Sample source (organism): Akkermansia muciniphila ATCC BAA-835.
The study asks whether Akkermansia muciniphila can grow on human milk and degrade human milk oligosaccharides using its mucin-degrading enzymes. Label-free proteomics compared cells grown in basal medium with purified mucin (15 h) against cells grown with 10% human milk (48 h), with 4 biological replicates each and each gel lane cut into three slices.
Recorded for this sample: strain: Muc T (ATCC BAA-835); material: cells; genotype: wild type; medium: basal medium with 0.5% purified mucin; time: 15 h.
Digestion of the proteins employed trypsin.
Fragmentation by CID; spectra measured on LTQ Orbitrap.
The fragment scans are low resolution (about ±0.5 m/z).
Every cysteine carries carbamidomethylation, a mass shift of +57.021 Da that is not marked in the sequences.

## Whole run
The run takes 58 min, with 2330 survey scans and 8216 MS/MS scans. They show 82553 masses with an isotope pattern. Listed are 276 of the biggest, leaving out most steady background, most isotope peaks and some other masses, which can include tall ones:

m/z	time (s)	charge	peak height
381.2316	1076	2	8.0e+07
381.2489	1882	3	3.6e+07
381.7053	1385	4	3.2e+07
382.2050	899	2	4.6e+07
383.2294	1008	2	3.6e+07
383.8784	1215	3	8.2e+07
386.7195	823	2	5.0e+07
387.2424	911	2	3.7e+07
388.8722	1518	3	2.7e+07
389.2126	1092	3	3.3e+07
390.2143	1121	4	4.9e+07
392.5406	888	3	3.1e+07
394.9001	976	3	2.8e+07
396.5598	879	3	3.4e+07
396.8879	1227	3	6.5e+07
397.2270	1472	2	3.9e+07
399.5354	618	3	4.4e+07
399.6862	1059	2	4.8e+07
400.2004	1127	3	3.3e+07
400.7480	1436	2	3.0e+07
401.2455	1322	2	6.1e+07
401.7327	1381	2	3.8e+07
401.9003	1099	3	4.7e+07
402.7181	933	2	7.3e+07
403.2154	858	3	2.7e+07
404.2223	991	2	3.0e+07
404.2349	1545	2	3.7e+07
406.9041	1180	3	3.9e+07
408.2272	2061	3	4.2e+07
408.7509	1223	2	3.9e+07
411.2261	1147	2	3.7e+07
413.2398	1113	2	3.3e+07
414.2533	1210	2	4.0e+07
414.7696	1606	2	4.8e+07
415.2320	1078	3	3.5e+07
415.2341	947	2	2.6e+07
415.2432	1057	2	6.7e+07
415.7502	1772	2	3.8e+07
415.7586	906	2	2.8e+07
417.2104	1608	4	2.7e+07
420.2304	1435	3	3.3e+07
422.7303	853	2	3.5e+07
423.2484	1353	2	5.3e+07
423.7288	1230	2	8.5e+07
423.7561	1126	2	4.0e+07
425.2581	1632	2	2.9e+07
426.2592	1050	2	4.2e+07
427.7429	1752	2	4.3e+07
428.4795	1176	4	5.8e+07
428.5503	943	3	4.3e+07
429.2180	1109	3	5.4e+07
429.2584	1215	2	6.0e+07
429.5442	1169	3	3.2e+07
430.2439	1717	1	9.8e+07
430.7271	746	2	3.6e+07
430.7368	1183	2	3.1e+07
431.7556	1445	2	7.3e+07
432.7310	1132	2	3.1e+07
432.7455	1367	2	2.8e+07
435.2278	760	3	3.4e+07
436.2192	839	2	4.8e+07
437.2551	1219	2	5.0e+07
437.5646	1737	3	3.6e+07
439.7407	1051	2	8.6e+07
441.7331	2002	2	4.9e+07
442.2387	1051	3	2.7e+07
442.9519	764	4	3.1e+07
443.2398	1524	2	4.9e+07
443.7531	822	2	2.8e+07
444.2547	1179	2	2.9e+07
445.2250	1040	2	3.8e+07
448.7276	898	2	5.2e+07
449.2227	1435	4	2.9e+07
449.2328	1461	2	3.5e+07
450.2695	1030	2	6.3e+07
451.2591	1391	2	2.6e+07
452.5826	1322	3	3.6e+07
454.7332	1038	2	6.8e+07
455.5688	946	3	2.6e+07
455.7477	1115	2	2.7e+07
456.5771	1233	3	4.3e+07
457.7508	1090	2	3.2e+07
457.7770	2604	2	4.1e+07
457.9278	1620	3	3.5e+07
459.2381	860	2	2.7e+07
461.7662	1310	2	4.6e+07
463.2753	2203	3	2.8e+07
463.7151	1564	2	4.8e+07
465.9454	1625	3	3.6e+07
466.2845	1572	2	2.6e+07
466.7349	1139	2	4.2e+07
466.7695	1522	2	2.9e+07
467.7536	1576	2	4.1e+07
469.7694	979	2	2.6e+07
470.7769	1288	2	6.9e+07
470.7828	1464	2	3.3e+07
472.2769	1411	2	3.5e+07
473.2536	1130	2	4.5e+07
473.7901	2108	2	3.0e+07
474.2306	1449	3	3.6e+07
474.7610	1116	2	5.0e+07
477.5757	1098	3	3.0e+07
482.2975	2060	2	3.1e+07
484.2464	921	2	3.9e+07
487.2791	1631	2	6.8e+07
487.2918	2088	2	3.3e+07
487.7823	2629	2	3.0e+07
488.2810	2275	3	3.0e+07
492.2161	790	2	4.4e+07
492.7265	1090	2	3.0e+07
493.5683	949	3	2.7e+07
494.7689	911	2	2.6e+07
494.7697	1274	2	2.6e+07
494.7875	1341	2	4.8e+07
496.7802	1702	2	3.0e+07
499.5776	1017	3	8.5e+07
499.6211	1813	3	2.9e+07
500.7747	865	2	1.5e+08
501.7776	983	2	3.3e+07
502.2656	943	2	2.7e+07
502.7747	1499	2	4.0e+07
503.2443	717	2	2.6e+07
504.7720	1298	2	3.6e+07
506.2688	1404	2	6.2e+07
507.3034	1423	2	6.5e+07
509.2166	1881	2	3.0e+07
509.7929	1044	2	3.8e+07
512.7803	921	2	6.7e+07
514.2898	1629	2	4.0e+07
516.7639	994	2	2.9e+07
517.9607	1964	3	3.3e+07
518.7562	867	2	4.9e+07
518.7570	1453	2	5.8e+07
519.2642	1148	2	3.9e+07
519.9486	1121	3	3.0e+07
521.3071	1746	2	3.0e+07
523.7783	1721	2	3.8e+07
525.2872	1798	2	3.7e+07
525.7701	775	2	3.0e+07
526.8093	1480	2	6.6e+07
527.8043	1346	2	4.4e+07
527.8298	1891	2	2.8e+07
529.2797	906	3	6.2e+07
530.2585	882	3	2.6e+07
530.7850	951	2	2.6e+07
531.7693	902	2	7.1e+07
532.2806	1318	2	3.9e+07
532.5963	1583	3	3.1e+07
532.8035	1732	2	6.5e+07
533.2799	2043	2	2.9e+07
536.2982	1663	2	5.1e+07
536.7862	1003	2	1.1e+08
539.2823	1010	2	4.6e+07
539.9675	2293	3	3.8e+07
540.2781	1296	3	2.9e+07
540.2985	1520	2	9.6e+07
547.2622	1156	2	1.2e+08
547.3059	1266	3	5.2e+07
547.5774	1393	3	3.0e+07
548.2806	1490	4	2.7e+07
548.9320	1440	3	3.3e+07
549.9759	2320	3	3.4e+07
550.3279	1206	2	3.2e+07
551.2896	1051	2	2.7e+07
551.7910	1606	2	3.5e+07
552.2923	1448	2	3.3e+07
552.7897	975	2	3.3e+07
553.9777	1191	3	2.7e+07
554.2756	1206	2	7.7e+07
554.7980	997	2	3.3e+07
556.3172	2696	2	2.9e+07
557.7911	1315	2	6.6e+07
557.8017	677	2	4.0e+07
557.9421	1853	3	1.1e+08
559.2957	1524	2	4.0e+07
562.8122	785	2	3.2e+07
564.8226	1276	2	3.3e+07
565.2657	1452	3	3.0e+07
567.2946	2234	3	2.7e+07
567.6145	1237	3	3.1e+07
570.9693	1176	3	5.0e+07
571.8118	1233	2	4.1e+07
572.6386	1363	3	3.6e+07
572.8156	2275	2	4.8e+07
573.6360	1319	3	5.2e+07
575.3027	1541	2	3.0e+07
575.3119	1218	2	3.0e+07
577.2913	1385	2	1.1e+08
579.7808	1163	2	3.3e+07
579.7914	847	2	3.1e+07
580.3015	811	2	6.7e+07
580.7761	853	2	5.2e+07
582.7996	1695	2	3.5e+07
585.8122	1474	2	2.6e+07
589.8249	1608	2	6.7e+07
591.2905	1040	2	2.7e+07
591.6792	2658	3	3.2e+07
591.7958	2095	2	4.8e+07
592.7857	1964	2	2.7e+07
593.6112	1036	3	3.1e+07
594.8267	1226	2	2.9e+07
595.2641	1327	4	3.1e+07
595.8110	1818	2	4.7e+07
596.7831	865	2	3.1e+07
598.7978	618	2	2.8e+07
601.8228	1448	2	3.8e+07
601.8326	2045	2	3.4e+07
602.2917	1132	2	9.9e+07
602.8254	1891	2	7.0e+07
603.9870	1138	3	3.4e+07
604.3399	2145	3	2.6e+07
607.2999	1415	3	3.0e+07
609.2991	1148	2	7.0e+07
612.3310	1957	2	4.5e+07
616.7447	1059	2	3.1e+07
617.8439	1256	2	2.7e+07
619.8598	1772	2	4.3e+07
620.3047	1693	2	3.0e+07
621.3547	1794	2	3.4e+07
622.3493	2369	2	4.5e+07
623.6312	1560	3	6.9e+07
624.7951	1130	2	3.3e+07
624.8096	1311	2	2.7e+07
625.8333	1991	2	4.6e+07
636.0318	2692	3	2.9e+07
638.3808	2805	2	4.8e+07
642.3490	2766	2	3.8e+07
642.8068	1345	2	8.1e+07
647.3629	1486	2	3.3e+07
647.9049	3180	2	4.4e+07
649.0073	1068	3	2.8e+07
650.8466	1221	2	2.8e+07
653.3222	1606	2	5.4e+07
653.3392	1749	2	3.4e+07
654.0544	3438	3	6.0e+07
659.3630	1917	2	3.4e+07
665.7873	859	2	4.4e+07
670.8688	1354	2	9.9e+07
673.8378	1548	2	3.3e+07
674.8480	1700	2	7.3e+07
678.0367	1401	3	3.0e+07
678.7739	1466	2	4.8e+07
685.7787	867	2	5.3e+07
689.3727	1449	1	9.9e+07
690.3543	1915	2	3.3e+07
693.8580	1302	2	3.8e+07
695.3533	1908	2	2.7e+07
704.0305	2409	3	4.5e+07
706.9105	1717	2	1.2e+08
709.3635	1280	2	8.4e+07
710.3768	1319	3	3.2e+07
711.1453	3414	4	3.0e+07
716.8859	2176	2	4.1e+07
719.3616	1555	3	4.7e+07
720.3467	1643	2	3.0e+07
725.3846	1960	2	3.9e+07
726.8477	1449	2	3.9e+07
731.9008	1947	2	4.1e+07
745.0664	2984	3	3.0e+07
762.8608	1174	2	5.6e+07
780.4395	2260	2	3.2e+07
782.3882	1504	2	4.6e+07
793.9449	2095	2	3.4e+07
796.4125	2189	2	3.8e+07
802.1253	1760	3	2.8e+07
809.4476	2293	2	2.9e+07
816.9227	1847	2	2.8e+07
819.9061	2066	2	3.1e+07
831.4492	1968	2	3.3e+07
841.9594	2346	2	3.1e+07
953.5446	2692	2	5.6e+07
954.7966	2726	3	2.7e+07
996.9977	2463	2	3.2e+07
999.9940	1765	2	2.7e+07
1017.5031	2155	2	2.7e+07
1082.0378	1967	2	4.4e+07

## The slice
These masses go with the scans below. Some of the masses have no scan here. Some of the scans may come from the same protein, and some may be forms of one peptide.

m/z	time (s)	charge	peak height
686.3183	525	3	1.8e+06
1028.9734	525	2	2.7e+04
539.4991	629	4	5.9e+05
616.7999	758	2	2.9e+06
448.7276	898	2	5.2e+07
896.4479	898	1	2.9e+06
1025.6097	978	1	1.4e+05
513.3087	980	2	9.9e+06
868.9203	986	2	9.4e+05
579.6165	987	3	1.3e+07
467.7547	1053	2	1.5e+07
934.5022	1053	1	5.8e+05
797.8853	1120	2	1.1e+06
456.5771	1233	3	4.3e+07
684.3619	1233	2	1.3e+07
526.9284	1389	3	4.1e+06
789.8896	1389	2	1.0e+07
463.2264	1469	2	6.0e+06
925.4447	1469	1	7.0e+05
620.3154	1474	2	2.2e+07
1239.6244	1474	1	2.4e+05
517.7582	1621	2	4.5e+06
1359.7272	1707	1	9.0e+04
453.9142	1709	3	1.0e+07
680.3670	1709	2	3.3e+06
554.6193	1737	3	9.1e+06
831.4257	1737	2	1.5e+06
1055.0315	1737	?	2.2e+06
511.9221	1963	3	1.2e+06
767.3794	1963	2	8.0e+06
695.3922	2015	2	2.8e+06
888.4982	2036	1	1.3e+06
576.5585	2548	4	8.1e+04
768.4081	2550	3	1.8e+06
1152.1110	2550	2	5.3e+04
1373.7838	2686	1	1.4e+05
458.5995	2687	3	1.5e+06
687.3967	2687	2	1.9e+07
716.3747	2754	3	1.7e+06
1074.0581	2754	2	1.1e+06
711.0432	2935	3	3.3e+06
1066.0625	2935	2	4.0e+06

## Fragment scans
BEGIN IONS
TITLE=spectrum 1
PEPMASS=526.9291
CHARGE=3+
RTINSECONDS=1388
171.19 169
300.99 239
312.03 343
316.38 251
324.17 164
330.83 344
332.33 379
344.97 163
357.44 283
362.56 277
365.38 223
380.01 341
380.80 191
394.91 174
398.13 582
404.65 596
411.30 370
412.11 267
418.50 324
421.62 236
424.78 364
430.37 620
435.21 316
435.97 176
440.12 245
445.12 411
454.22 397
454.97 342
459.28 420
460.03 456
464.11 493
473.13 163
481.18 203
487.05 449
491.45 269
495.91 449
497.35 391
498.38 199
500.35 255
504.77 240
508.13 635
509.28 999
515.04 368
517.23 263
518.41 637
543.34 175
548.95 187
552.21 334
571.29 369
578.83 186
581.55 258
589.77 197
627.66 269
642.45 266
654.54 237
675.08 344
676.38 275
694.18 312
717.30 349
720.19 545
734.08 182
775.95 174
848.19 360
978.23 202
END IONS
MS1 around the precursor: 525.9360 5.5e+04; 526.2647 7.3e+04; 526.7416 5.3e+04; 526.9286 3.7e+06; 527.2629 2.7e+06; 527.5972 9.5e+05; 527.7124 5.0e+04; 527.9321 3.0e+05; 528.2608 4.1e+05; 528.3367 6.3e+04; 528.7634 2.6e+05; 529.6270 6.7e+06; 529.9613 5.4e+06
Likeliest peptide: FQEALMQAQQTAGR - 0.90
What each peak is:
424.78	b7++
430.37	y8++
460.03	b8++
495.91	y9++
543.34	y10-H2O++
552.21	y10++
720.19	b6
848.19	b7

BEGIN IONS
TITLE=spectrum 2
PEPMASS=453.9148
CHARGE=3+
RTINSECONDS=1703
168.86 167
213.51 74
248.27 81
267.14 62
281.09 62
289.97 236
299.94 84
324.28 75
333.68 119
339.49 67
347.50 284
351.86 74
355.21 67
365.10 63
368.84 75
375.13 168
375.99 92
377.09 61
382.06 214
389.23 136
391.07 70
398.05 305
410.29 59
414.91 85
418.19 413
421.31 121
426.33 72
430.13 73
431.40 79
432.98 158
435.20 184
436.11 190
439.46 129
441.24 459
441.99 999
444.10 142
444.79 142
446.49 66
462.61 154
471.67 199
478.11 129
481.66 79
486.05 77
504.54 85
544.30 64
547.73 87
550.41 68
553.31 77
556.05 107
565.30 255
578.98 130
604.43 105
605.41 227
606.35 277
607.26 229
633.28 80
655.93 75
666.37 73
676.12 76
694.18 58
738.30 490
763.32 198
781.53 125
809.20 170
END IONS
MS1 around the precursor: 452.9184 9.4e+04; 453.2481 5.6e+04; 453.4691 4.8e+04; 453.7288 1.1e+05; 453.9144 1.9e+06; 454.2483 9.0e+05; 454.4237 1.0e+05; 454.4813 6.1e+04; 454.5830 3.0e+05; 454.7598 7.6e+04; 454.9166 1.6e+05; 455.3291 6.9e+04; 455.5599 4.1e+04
Likeliest peptide: VHQLTDTFGLTK - 0.99
What each peak is:
248.27	y2
333.68	y6++
347.50	b6++
365.10	b3
389.23	b7-H2O++
391.07	y7++
398.05	b7++
418.19	y4
441.99	y8++
471.67	b8++
478.11	b4
547.73	b10-H2O++
565.30	y5
666.37	y6
694.18	b6
781.53	y7

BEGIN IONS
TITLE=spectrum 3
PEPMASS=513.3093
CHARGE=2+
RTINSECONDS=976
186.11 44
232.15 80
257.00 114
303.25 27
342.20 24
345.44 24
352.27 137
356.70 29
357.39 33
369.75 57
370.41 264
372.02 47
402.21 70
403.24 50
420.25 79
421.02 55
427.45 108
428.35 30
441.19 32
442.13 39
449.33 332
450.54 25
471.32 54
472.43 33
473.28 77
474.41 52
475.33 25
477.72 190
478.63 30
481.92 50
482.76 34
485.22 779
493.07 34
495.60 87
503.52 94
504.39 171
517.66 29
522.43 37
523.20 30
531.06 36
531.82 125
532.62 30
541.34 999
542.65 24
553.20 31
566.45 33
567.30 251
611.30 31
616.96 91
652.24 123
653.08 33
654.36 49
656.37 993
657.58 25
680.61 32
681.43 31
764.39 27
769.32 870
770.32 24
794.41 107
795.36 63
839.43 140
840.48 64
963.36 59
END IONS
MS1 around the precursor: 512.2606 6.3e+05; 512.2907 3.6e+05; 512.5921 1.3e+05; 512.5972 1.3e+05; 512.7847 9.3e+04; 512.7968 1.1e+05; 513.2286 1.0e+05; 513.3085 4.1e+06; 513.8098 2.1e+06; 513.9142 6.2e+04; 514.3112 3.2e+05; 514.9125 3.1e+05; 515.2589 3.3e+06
Likeliest peptide: AGKIDPVIGR - 0.99
What each peak is:
232.15	y2
257.00	b3
342.20	a4
352.27	b4-H2O
370.41	b4
449.33	y8++
477.72	y9++
485.22	b5
504.39	prec-H2O++
541.34	y5
656.37	y6
769.32	y7
770.32	y7 isotope
794.41	b8
795.36	b8 isotope

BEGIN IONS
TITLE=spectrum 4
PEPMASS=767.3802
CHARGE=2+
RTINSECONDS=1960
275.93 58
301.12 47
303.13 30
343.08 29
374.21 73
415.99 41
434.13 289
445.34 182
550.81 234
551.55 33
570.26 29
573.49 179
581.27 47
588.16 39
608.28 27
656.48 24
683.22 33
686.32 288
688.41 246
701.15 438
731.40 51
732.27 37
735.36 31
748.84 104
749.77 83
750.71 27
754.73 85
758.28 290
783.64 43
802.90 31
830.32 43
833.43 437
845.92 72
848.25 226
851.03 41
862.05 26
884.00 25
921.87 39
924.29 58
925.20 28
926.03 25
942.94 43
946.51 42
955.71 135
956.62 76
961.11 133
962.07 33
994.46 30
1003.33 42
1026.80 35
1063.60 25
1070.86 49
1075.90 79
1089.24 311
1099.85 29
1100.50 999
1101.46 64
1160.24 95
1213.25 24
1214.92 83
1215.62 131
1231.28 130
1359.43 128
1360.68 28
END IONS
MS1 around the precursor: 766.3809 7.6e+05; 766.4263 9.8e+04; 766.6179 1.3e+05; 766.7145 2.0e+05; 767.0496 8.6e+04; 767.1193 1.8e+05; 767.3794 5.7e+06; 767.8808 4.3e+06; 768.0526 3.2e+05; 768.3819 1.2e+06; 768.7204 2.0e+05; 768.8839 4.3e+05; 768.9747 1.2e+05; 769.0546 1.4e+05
Likeliest peptide: ASCDPGLFLQAAQR - 0.99
What each peak is:
301.12	b3-H2O
303.13	y2
374.21	y3
415.99	b4-H2O
434.13	b4
445.34	y4
550.81	y10++
570.26	b6-H2O
573.49	y5
588.16	b6
608.28	y11++
683.22	b7-H2O
686.32	y6
688.41	y12++
701.15	b7
758.28	prec-H2O++
830.32	b8-H2O
833.43	y7
848.25	b8
946.51	y8
961.11	b9
962.07	b9 isotope
1003.33	y9
1089.24	b10
1100.50	y10
1101.46	y10 isotope
1160.24	b11
1215.62	y11
1231.28	b12
1359.43	b13

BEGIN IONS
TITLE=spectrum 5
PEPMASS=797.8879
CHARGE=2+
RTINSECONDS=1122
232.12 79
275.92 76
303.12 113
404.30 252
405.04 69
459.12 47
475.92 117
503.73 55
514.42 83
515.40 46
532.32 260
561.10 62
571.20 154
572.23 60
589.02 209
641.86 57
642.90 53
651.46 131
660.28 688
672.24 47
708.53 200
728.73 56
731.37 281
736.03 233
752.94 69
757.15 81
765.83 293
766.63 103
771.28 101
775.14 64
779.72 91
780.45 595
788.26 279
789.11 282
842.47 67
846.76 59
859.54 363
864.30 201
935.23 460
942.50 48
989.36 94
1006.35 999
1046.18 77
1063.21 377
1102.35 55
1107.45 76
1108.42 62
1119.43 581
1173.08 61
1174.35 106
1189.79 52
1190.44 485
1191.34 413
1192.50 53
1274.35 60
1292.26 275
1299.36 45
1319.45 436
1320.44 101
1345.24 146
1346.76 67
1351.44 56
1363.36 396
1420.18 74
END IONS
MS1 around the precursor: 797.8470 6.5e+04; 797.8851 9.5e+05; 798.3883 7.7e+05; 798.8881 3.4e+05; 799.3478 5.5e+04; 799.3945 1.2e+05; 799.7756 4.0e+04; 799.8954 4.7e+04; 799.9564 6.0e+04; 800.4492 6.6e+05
Relative to scan 1, the neutral mass is about 16.00 Da heavier. Shifted by that mass, divided by the ion's charge: that scan's b6 to 736.03, b7 to 864.30, y9++ to 503.73.
Likeliest peptide: FQEALM[+15.9949]QAQQTAGR - 0.99
What each peak is:
232.12	y2
275.92	b2
303.12	y3
404.30	y4
405.04	b3
459.12	b4-NH3
475.92	b4
503.73	y9++
532.32	y5
561.10	a5
571.20	b5-H2O
589.02	b5
651.46	y12-H2O++
660.28	y6
731.37	y7
736.03	b6
859.54	y8
864.30	b7
935.23	b8
989.36	y9-NH3
1006.35	y9
1046.18	b9-NH3
1063.21	b9
1102.35	y10-NH3
1119.43	y10
1174.35	b10-NH3
1190.44	y11
1274.35	b11-H2O
1292.26	b11
1319.45	y12
1320.44	y12 isotope
1363.36	b12

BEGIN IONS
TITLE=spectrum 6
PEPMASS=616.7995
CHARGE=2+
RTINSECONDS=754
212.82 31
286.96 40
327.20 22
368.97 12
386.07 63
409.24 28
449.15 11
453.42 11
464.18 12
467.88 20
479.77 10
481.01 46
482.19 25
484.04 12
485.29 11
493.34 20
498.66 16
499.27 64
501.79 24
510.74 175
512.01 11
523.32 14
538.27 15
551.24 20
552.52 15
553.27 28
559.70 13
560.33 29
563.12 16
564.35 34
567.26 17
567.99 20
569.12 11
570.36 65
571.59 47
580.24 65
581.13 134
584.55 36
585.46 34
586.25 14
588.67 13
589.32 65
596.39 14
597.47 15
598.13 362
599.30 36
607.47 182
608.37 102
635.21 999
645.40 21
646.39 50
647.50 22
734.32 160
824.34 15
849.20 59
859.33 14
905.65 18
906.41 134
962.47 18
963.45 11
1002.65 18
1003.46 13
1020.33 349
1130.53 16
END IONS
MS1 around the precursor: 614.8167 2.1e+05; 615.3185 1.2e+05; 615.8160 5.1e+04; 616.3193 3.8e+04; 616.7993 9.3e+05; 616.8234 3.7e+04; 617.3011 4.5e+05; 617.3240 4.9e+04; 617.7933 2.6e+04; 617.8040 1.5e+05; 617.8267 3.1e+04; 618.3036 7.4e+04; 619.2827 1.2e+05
Likeliest peptide: IVNGDVPESM[+15.9949]R - 0.99
What each peak is:
327.20	b3
409.24	y3
481.01	b5-H2O
499.27	b5
510.74	y9++
560.33	y10++
580.24	b6-H2O
581.13	b6-NH3
598.13	b6
599.30	b6 isotope
607.47	prec-H2O++
635.21	y5
734.32	y6
849.20	y7
906.41	y8
1020.33	y9

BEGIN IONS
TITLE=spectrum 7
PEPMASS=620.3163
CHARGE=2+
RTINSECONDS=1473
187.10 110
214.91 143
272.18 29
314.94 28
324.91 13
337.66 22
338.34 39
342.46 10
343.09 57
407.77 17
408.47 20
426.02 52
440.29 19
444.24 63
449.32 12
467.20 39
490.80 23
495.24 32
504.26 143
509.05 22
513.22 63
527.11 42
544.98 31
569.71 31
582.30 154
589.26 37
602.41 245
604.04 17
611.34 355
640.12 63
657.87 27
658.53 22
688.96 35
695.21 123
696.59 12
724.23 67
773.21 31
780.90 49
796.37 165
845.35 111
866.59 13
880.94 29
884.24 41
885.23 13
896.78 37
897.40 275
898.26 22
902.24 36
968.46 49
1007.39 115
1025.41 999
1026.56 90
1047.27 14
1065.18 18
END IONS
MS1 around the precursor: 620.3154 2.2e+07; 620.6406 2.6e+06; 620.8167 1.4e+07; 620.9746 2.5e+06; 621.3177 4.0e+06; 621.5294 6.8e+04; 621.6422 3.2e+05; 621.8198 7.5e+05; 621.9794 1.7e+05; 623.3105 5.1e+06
Likeliest peptide: TIGATTLDEYR - 0.99
What each peak is:
187.10	a2
214.91	b2
272.18	b3
338.34	y2
343.09	b4
444.24	b5
467.20	y3
504.26	y9-H2O++
513.22	y9++
527.11	b6-H2O
582.30	y4
611.34	prec-H2O++
658.53	b7
695.21	y5
773.21	b8
796.37	y6
897.40	y7
898.26	y7 isotope
902.24	b9
968.46	y8
1007.39	y9-H2O
1025.41	y9
1026.56	y9 isotope

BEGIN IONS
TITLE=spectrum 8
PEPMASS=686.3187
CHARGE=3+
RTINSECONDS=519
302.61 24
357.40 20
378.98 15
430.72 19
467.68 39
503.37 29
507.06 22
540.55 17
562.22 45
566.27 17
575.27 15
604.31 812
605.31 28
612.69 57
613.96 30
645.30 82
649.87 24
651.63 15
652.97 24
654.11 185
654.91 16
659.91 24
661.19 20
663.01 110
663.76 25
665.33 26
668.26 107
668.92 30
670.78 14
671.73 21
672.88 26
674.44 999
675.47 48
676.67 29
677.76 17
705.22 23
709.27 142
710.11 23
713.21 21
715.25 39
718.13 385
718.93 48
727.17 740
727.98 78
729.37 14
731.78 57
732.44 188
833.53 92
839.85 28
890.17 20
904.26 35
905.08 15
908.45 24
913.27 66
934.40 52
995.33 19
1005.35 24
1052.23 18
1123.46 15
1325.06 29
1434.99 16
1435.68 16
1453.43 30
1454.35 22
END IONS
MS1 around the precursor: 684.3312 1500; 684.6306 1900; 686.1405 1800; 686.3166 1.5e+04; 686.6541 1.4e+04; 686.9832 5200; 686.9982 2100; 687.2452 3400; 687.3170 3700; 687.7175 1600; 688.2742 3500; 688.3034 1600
Likeliest peptide: EVSHEPTQSGATTQPQM[+15.9949]GR - 0.99
What each peak is:
503.37	y9++
507.06	y4
562.22	b11++
604.31	y5
605.31	y5 isotope
654.11	b13-H2O++
663.01	b13++
715.25	y6-NH3
727.17	b14++
732.44	y6
833.53	y7
839.85	b16++
908.45	b8
934.40	y8
1005.35	y9
1123.46	b11

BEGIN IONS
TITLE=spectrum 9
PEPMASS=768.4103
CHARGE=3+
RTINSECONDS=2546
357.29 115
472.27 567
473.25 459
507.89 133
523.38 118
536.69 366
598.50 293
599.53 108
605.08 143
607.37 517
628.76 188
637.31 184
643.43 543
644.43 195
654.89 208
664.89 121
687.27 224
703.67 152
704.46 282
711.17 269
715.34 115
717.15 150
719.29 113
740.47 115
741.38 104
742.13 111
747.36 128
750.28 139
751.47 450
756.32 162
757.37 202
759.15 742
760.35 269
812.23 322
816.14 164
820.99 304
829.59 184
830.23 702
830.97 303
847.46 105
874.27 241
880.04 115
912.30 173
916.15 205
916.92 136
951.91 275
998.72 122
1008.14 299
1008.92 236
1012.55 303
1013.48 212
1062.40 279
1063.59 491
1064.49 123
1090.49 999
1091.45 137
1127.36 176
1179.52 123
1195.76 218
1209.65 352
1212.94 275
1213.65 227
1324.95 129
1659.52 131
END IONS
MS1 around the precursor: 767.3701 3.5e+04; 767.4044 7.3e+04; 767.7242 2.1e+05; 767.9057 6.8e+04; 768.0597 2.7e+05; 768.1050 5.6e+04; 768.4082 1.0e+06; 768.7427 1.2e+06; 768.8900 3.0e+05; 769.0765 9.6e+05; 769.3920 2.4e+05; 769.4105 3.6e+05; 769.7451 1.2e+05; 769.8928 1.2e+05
Likeliest peptide: RFQPVM[+15.9949]VSEPSVEDTIAILR - 0.85
What each peak is:
472.27	y4
598.50	y11-H2O++
607.37	y11++
628.76	b11-H2O++
687.27	b12++
715.34	y13++
747.36	a6
757.37	b6-H2O
829.59	y15-H2O++
874.27	b7
951.91	b17++
1012.55	y9-NH3
1013.48	y9-NH3 isotope
1090.49	b9
1091.45	b9 isotope
1213.65	y11

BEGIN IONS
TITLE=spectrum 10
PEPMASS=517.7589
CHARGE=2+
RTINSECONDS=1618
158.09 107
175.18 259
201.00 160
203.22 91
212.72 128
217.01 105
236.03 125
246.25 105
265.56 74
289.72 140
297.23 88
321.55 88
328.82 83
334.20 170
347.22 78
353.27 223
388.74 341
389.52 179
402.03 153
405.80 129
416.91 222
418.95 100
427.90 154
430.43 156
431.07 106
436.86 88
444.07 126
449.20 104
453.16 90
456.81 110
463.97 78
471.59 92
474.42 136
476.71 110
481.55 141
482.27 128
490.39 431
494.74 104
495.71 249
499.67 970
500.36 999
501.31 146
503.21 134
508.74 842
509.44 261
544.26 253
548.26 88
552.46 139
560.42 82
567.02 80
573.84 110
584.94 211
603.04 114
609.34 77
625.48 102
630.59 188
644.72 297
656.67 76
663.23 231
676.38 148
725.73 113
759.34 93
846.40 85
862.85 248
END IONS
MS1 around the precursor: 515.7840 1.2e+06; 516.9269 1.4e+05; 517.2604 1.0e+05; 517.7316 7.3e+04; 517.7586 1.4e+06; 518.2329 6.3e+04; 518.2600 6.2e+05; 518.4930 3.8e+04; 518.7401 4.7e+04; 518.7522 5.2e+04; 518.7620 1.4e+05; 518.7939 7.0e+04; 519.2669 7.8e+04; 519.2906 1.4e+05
Likeliest peptide: unknown

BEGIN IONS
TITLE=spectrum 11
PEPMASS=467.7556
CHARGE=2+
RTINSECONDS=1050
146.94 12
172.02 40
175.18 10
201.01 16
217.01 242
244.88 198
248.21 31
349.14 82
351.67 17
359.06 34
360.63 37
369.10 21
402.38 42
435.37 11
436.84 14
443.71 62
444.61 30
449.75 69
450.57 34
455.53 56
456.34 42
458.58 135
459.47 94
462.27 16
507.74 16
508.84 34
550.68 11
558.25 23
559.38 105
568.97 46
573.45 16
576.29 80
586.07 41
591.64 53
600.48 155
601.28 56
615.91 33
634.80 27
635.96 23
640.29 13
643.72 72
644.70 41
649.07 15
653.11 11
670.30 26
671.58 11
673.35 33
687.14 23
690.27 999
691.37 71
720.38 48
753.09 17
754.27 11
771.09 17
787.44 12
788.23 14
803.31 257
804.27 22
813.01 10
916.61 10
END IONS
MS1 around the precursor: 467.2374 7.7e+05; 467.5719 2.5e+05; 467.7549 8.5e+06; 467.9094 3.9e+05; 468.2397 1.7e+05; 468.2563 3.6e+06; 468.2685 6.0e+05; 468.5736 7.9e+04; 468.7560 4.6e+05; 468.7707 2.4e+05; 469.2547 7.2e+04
Likeliest peptide: MLNNLTTK - 0.99
What each peak is:
217.01	a2
244.88	b2
248.21	y2
349.14	y3
359.06	b3
458.58	prec-H2O++
559.38	y5-NH3
576.29	y5
586.07	b5
670.30	b6-NH3
673.35	y6-NH3
687.14	b6
690.27	y6
691.37	y6 isotope
803.31	y7
804.27	y7 isotope

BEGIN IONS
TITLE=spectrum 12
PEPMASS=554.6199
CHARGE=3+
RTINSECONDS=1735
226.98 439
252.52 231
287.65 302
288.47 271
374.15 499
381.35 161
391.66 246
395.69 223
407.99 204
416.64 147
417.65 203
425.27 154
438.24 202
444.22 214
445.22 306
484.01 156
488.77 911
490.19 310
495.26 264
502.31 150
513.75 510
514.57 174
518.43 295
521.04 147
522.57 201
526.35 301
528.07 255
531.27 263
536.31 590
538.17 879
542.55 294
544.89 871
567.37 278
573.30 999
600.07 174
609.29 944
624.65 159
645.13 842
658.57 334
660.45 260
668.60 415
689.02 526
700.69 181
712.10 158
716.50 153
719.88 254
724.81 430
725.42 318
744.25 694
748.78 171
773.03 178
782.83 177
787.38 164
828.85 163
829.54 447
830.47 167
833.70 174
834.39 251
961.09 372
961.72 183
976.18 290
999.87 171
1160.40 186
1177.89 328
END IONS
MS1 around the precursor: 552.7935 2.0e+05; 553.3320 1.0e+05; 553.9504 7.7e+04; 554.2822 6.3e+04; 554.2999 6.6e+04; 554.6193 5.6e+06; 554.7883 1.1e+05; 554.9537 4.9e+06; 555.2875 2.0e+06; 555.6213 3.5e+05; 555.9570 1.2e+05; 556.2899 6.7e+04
Against scan 4, this peptide measures about 128.09 Da heavier. Shared peaks include that scan's y3, y4 and y5. Moved by the same mass: that scan's b7 to 829.54 (b8 here).
Likeliest peptide: KASCDPGLFLQAAQR - 0.99
What each peak is:
374.15	y3
417.65	y7++
445.22	y4
488.77	b9++
502.31	y9++
573.30	y5
609.29	b11++
645.13	b12++
744.25	b14++
829.54	b8
830.47	b8 isotope

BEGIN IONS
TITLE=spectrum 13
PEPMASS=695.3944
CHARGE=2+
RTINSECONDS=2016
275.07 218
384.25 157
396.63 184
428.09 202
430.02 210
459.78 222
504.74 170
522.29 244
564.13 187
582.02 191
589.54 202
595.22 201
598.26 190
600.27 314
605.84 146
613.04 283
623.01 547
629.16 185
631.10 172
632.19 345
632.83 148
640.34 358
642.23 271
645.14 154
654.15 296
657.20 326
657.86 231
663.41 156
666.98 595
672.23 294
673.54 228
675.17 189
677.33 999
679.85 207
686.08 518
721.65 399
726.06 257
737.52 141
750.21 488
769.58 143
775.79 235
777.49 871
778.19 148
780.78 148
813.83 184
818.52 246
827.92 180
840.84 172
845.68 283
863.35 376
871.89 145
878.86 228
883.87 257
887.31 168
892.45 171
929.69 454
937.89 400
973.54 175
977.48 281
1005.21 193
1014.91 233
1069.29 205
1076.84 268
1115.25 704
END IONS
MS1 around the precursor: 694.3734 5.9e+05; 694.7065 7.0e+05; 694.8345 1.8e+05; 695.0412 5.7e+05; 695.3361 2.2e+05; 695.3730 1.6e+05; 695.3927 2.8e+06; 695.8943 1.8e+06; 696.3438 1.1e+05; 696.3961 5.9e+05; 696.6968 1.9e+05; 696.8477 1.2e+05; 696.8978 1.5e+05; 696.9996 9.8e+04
Likeliest peptide: IVSLNIGSM[+15.9949]LAGAK - 0.98
What each peak is:
275.07	y3
640.34	b6
686.08	prec-H2O++
750.21	y8
863.35	y9
977.48	y10

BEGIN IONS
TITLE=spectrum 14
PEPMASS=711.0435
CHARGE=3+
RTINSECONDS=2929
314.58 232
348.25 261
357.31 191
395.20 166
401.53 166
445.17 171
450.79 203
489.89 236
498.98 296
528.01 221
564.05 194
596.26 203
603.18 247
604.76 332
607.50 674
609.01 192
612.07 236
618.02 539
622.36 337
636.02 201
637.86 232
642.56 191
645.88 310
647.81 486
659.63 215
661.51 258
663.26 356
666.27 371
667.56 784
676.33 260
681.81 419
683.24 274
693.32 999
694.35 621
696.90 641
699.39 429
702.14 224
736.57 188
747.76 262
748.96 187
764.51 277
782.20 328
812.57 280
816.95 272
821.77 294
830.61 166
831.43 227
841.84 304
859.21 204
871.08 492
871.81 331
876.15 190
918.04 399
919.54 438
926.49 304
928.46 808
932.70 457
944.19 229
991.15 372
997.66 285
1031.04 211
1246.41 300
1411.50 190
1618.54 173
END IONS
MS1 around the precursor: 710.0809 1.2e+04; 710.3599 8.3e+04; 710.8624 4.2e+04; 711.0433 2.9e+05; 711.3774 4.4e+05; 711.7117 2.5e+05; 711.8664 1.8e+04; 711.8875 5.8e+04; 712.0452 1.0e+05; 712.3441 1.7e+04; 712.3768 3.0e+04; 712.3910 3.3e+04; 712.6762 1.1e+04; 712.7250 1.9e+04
Likeliest peptide: FQPVMVSEPSVEDTIAILR - 0.90
What each peak is:
401.53	y7++ or y3
603.18	b5
607.50	y11++
666.27	b12++
830.61	y15++ or b15++
928.46	y17++

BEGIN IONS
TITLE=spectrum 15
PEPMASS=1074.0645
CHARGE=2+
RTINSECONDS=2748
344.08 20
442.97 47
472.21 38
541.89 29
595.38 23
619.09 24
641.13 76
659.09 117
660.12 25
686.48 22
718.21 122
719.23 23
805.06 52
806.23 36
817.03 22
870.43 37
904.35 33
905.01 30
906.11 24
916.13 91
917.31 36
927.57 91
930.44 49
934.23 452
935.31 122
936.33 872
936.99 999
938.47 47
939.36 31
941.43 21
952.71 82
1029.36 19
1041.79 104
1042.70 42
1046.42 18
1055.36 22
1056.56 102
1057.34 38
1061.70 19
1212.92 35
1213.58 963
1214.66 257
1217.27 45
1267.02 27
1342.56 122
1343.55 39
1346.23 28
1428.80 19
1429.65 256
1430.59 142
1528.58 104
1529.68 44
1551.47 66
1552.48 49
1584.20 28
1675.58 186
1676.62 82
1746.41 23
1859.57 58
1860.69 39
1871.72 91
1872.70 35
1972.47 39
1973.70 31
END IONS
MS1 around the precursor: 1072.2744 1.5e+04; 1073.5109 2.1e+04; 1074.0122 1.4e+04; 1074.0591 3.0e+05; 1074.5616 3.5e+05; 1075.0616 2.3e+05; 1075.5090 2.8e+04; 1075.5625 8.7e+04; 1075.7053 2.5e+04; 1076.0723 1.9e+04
Relative to scan 9, the neutral mass is about 156.09 Da lighter. The peaks in common include that scan's y11. Shifted by that mass: that scan's b7 to 718.21 (b6 here), b9 to 934.23 (b8 here).
Likeliest peptide: FQPVM[+15.9949]VSEPSVEDTIAILR - 0.99
What each peak is:
619.09	b5
686.48	y6
718.21	b6
719.23	b6 isotope
805.06	b7
916.13	b8-H2O
927.57	y17-H2O++
930.44	y8
934.23	b8
935.31	b8 isotope
936.99	y17++
1029.36	y9
1213.58	y11
1214.66	y11 isotope
1217.27	b11
1342.56	y12
1343.55	y12 isotope
1429.65	y13
1430.59	y13 isotope
1528.58	y14
1529.68	y14 isotope
1675.58	y15 or b15
1859.57	b17
1860.69	b17 isotope
1871.72	y17
1872.70	y17 isotope

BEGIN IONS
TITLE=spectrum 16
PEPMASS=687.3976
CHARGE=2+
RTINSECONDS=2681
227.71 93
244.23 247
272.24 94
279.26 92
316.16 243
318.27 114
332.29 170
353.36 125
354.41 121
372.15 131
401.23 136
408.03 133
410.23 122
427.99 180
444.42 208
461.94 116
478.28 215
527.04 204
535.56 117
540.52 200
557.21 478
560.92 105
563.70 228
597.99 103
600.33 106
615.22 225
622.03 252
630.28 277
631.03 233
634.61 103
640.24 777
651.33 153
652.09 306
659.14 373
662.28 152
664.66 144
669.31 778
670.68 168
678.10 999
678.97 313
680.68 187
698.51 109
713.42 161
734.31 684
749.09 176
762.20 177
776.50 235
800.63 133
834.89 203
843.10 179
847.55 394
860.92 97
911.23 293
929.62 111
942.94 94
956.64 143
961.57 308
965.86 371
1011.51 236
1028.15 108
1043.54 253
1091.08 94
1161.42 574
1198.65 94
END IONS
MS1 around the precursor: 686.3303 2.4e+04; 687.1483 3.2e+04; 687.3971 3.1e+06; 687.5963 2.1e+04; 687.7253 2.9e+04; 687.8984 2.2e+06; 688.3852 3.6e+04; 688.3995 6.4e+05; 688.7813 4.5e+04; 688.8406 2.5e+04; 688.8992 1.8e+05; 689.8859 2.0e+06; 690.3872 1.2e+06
Relative to scan 13, this peptide measures about 15.99 Da lighter. The peaks in common include that scan's b6. Moved by the same mass: scan 13's y8 to 734.31, y9 to 847.55, y10 to 961.57.
Likeliest peptide: IVSLNIGSMLAGAK - 0.90
What each peak is:
272.24	a3
631.03	y13++
640.24	b6
678.10	prec-H2O++
734.31	y8
847.55	y9
961.57	y10
1011.51	b10-NH3
1161.42	y12

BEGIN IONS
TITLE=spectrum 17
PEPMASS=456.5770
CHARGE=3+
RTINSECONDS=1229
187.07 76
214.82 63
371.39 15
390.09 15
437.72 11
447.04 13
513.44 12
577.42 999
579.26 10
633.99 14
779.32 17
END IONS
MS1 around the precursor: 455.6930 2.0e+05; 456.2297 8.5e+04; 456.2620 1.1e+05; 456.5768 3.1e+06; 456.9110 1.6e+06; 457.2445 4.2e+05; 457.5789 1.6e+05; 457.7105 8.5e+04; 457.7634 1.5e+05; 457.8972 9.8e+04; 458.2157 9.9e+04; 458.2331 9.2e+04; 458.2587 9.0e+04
Likeliest peptide: TIGATTLDEYRK - 0.90
What each peak is:
187.07	a2
577.42	y10++

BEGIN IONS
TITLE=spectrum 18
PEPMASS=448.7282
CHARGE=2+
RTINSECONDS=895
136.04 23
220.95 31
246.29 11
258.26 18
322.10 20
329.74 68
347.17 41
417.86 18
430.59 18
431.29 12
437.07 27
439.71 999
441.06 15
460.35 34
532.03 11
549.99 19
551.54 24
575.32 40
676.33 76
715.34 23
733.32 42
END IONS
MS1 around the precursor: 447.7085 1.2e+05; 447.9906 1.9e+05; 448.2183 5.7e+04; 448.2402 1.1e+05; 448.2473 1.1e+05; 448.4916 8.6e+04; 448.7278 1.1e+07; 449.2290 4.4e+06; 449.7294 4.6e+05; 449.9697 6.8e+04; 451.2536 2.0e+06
Likeliest peptide: YGTDLTAR - 0.99
What each peak is:
220.95	b2
322.10	b3
329.74	y6-H2O++
347.17	y3
437.07	b4
439.71	prec-H2O++
460.35	y4
575.32	y5
676.33	y6
715.34	y7-H2O
733.32	y7

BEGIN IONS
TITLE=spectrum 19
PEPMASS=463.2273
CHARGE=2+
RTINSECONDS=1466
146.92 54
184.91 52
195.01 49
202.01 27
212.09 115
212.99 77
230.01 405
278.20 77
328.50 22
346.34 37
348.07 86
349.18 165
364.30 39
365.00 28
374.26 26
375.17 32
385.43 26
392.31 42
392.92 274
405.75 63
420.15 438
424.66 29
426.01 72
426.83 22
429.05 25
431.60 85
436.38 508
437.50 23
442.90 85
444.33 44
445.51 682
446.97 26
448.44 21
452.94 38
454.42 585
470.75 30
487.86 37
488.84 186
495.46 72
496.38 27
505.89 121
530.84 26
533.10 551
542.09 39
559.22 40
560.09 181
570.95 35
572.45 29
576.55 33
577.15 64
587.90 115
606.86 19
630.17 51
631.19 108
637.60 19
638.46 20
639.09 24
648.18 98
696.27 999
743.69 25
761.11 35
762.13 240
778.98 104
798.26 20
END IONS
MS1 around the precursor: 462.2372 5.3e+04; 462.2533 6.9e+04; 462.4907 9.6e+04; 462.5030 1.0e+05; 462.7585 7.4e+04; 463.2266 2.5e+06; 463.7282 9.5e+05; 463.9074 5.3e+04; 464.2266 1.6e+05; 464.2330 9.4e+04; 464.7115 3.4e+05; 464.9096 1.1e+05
Likeliest peptide: DNYLAAMK - 0.99
What each peak is:
146.92	y1
202.01	a2
212.09	b2-H2O
230.01	b2
278.20	y2
349.18	y3
365.00	a3
375.17	b3-H2O
392.92	b3
420.15	y4
454.42	prec-H2O++
505.89	b4
533.10	y5
559.22	b5-H2O
560.09	b5-NH3
577.15	b5
630.17	b6-H2O
631.19	b6-NH3
648.18	b6
696.27	y6
762.13	b7-NH3

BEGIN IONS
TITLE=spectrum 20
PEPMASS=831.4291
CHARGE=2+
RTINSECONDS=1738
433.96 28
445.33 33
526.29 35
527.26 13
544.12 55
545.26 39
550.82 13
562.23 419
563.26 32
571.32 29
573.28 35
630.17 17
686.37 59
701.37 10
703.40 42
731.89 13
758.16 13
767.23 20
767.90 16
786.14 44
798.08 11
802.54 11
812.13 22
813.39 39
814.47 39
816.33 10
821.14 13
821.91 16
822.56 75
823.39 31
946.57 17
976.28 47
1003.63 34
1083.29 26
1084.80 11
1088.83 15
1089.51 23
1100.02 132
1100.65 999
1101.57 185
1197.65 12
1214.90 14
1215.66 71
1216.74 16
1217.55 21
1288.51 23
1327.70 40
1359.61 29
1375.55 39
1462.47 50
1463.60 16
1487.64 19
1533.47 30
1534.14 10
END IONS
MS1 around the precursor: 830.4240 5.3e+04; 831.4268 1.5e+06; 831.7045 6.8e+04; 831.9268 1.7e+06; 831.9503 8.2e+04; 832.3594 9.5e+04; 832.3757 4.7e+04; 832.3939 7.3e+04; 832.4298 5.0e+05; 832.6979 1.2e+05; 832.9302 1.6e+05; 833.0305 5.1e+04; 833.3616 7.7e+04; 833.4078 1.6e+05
Relative to scan 4, this peptide measures about 128.10 Da heavier. The peaks in common include scan 4's y4, y5, y6, y9, y10 and y11. Shifted by that mass: that scan's b4 to 562.23 (b5 here), b8 to 976.28 (b9 here), b9 to 1089.51 (b10 here), b10 to 1217.55 (b11 here), b11 to 1288.51 (b12 here).
Likeliest peptide: KASCDPGLFLQAAQR - 0.99
What each peak is:
445.33	y4
544.12	b5-H2O
562.23	b5
563.26	b5 isotope
573.28	y5
686.37	y6
822.56	prec-H2O++
976.28	b9
1003.63	y9
1089.51	b10
1100.65	y10
1101.57	y10 isotope
1215.66	y11
1216.74	y11 isotope
1217.55	b11
1288.51	b12
1359.61	b13
1375.55	y12

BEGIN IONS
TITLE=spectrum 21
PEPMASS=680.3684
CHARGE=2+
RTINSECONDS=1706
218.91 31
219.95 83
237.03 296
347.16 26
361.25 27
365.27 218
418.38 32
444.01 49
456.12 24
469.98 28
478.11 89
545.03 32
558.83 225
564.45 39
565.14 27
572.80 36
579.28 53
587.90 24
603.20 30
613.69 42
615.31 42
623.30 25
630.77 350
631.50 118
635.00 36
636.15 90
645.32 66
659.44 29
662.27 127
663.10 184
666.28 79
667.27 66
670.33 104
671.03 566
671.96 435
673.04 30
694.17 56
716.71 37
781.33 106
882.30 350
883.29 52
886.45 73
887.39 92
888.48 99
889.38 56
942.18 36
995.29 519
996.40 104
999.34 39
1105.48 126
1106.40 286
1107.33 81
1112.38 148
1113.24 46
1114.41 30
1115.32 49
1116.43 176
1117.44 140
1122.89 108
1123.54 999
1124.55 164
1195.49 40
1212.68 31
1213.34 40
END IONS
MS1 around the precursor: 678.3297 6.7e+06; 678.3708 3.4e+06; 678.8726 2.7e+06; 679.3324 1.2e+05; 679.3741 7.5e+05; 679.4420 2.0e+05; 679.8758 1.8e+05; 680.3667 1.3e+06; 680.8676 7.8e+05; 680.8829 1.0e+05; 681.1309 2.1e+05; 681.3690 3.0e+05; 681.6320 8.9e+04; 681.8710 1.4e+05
The same neutral mass as scan 2, at another charge and at about the same time. The peaks in common include that scan's b3, b4, b6, y4, y5 and y7.
Likeliest peptide: VHQLTDTFGLTK - 0.99
What each peak is:
218.91	b2-H2O
237.03	b2
347.16	b3-H2O
361.25	y3
365.27	b3
418.38	y4
478.11	b4
565.14	y5
579.28	b5
630.77	y11++
671.03	prec-H2O++
694.17	b6
781.33	y7
882.30	y8
883.29	y8 isotope
995.29	y9
996.40	y9 isotope
999.34	b9
1105.48	y10-H2O
1106.40	y10-NH3
1107.33	y10-NH3 isotope
1112.38	b10
1113.24	b10 isotope
1123.54	y10
1124.55	y10 isotope
1195.49	b11-H2O
1213.34	b11

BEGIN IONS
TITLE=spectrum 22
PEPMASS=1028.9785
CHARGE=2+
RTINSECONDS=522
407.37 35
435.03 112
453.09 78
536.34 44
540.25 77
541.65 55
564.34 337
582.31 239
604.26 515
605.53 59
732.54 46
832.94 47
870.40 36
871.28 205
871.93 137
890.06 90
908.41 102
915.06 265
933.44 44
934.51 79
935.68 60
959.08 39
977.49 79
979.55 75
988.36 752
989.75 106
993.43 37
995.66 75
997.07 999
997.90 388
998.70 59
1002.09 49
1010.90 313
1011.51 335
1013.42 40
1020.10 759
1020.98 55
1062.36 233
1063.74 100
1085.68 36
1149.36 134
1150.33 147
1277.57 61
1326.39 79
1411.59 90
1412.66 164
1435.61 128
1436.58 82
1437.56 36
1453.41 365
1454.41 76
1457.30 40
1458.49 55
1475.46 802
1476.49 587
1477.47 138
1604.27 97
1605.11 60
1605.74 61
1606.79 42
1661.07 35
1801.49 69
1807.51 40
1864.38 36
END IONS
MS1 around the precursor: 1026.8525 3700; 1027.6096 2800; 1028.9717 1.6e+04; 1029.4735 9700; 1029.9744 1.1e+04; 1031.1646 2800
Same neutral mass as scan 8, in a different charge state and at about the same time. Shared peaks include that scan's b8, y5 and y8.
Likeliest peptide: EVSHEPTQSGATTQPQM[+15.9949]GR - 0.99
What each peak is:
435.03	b4-H2O
453.09	b4
582.31	b5
604.26	y5
871.28	y16++
890.06	b8-H2O
908.41	b8
915.06	y17++
934.51	y8
935.68	y8 isotope
977.49	b9-H2O
988.36	y9-NH3
1020.10	prec-H2O++
1062.36	y10
1149.36	y11
1277.57	y12
1435.61	b14-H2O
1453.41	b14
1454.41	b14 isotope
1458.49	y14-NH3
1475.46	y14
1476.49	y14 isotope
1807.51	b17-H2O

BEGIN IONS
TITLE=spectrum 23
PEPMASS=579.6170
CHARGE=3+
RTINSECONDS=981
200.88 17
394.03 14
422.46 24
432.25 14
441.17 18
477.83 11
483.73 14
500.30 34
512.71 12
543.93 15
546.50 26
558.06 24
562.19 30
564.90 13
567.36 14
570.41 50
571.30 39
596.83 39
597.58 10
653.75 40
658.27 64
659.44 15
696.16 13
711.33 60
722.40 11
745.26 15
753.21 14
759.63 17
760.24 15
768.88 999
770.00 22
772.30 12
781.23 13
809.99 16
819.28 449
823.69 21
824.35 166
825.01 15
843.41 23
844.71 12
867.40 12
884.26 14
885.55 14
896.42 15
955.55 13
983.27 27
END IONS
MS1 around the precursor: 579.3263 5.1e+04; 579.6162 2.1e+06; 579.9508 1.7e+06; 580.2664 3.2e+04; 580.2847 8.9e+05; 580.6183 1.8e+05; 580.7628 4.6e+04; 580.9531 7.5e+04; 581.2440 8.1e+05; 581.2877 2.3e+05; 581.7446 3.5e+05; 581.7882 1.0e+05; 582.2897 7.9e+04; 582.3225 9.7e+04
Likeliest peptide: VTDDNPEGKYQTLEK - 0.99
What each peak is:
596.83	y10++
653.75	y11++
711.33	y12++
768.88	y13++
819.28	y14++

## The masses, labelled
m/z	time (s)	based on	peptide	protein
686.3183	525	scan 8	EVSHEPTQSGATTQPQM[+15.9949]GR	clpB
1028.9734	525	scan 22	EVSHEPTQSGATTQPQM[+15.9949]GR	clpB
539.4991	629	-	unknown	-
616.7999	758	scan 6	IVNGDVPESM[+15.9949]R	clpB
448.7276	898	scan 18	YGTDLTAR	clpB
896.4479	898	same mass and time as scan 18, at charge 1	YGTDLTAR	clpB
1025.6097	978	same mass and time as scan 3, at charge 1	AGKIDPVIGR	clpB
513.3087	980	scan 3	AGKIDPVIGR	clpB
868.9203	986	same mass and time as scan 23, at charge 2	VTDDNPEGKYQTLEK	clpB
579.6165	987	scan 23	VTDDNPEGKYQTLEK	clpB
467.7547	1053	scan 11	MLNNLTTK	clpB
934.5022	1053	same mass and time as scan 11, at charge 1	MLNNLTTK	clpB
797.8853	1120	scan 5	FQEALM[+15.9949]QAQQTAGR	clpB
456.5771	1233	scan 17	TIGATTLDEYRK	clpB
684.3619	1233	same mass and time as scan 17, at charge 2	TIGATTLDEYRK	clpB
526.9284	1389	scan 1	FQEALMQAQQTAGR	clpB
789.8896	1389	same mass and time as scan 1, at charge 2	FQEALMQAQQTAGR	clpB
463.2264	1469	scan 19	DNYLAAMK	clpB
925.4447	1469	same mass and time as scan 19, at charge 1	DNYLAAMK	clpB
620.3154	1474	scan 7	TIGATTLDEYR	clpB
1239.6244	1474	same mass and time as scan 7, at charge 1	TIGATTLDEYR	clpB
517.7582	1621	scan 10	unknown	-
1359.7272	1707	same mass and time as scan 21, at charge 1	VHQLTDTFGLTK	clpB
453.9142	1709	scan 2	VHQLTDTFGLTK	clpB
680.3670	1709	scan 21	VHQLTDTFGLTK	clpB
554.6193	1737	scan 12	KASCDPGLFLQAAQR	clpB
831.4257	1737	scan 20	KASCDPGLFLQAAQR	clpB
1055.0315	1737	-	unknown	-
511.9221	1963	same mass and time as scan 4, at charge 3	ASCDPGLFLQAAQR	clpB
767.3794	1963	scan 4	ASCDPGLFLQAAQR	clpB
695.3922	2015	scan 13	IVSLNIGSM[+15.9949]LAGAK	clpB
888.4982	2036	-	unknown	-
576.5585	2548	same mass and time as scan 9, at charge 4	RFQPVM[+15.9949]VSEPSVEDTIAILR	clpB
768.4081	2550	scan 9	RFQPVM[+15.9949]VSEPSVEDTIAILR	clpB
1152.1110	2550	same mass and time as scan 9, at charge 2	RFQPVM[+15.9949]VSEPSVEDTIAILR	clpB
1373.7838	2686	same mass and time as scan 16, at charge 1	IVSLNIGSMLAGAK	clpB
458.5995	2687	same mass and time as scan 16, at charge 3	IVSLNIGSMLAGAK	clpB
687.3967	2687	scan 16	IVSLNIGSMLAGAK	clpB
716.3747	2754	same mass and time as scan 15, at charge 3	FQPVM[+15.9949]VSEPSVEDTIAILR	clpB
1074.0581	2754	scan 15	FQPVM[+15.9949]VSEPSVEDTIAILR	clpB
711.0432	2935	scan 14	FQPVMVSEPSVEDTIAILR	clpB
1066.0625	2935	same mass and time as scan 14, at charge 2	FQPVMVSEPSVEDTIAILR	clpB

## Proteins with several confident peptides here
- Scans 1, 2, 3, 4, 5, 6, 7, 8, 9, 11, 12, 13, 14, 15, 16, 17, 18, 19, 20, 21, 22 and 23: 16 peptides of Chaperone protein ClpB (clpB, B2UQD4). These scans cover residues 1-22, 51-84, 121-140, 148-170, 173-182, 222-232, 236-249, 309-320 and 331-350 of its 860 residues.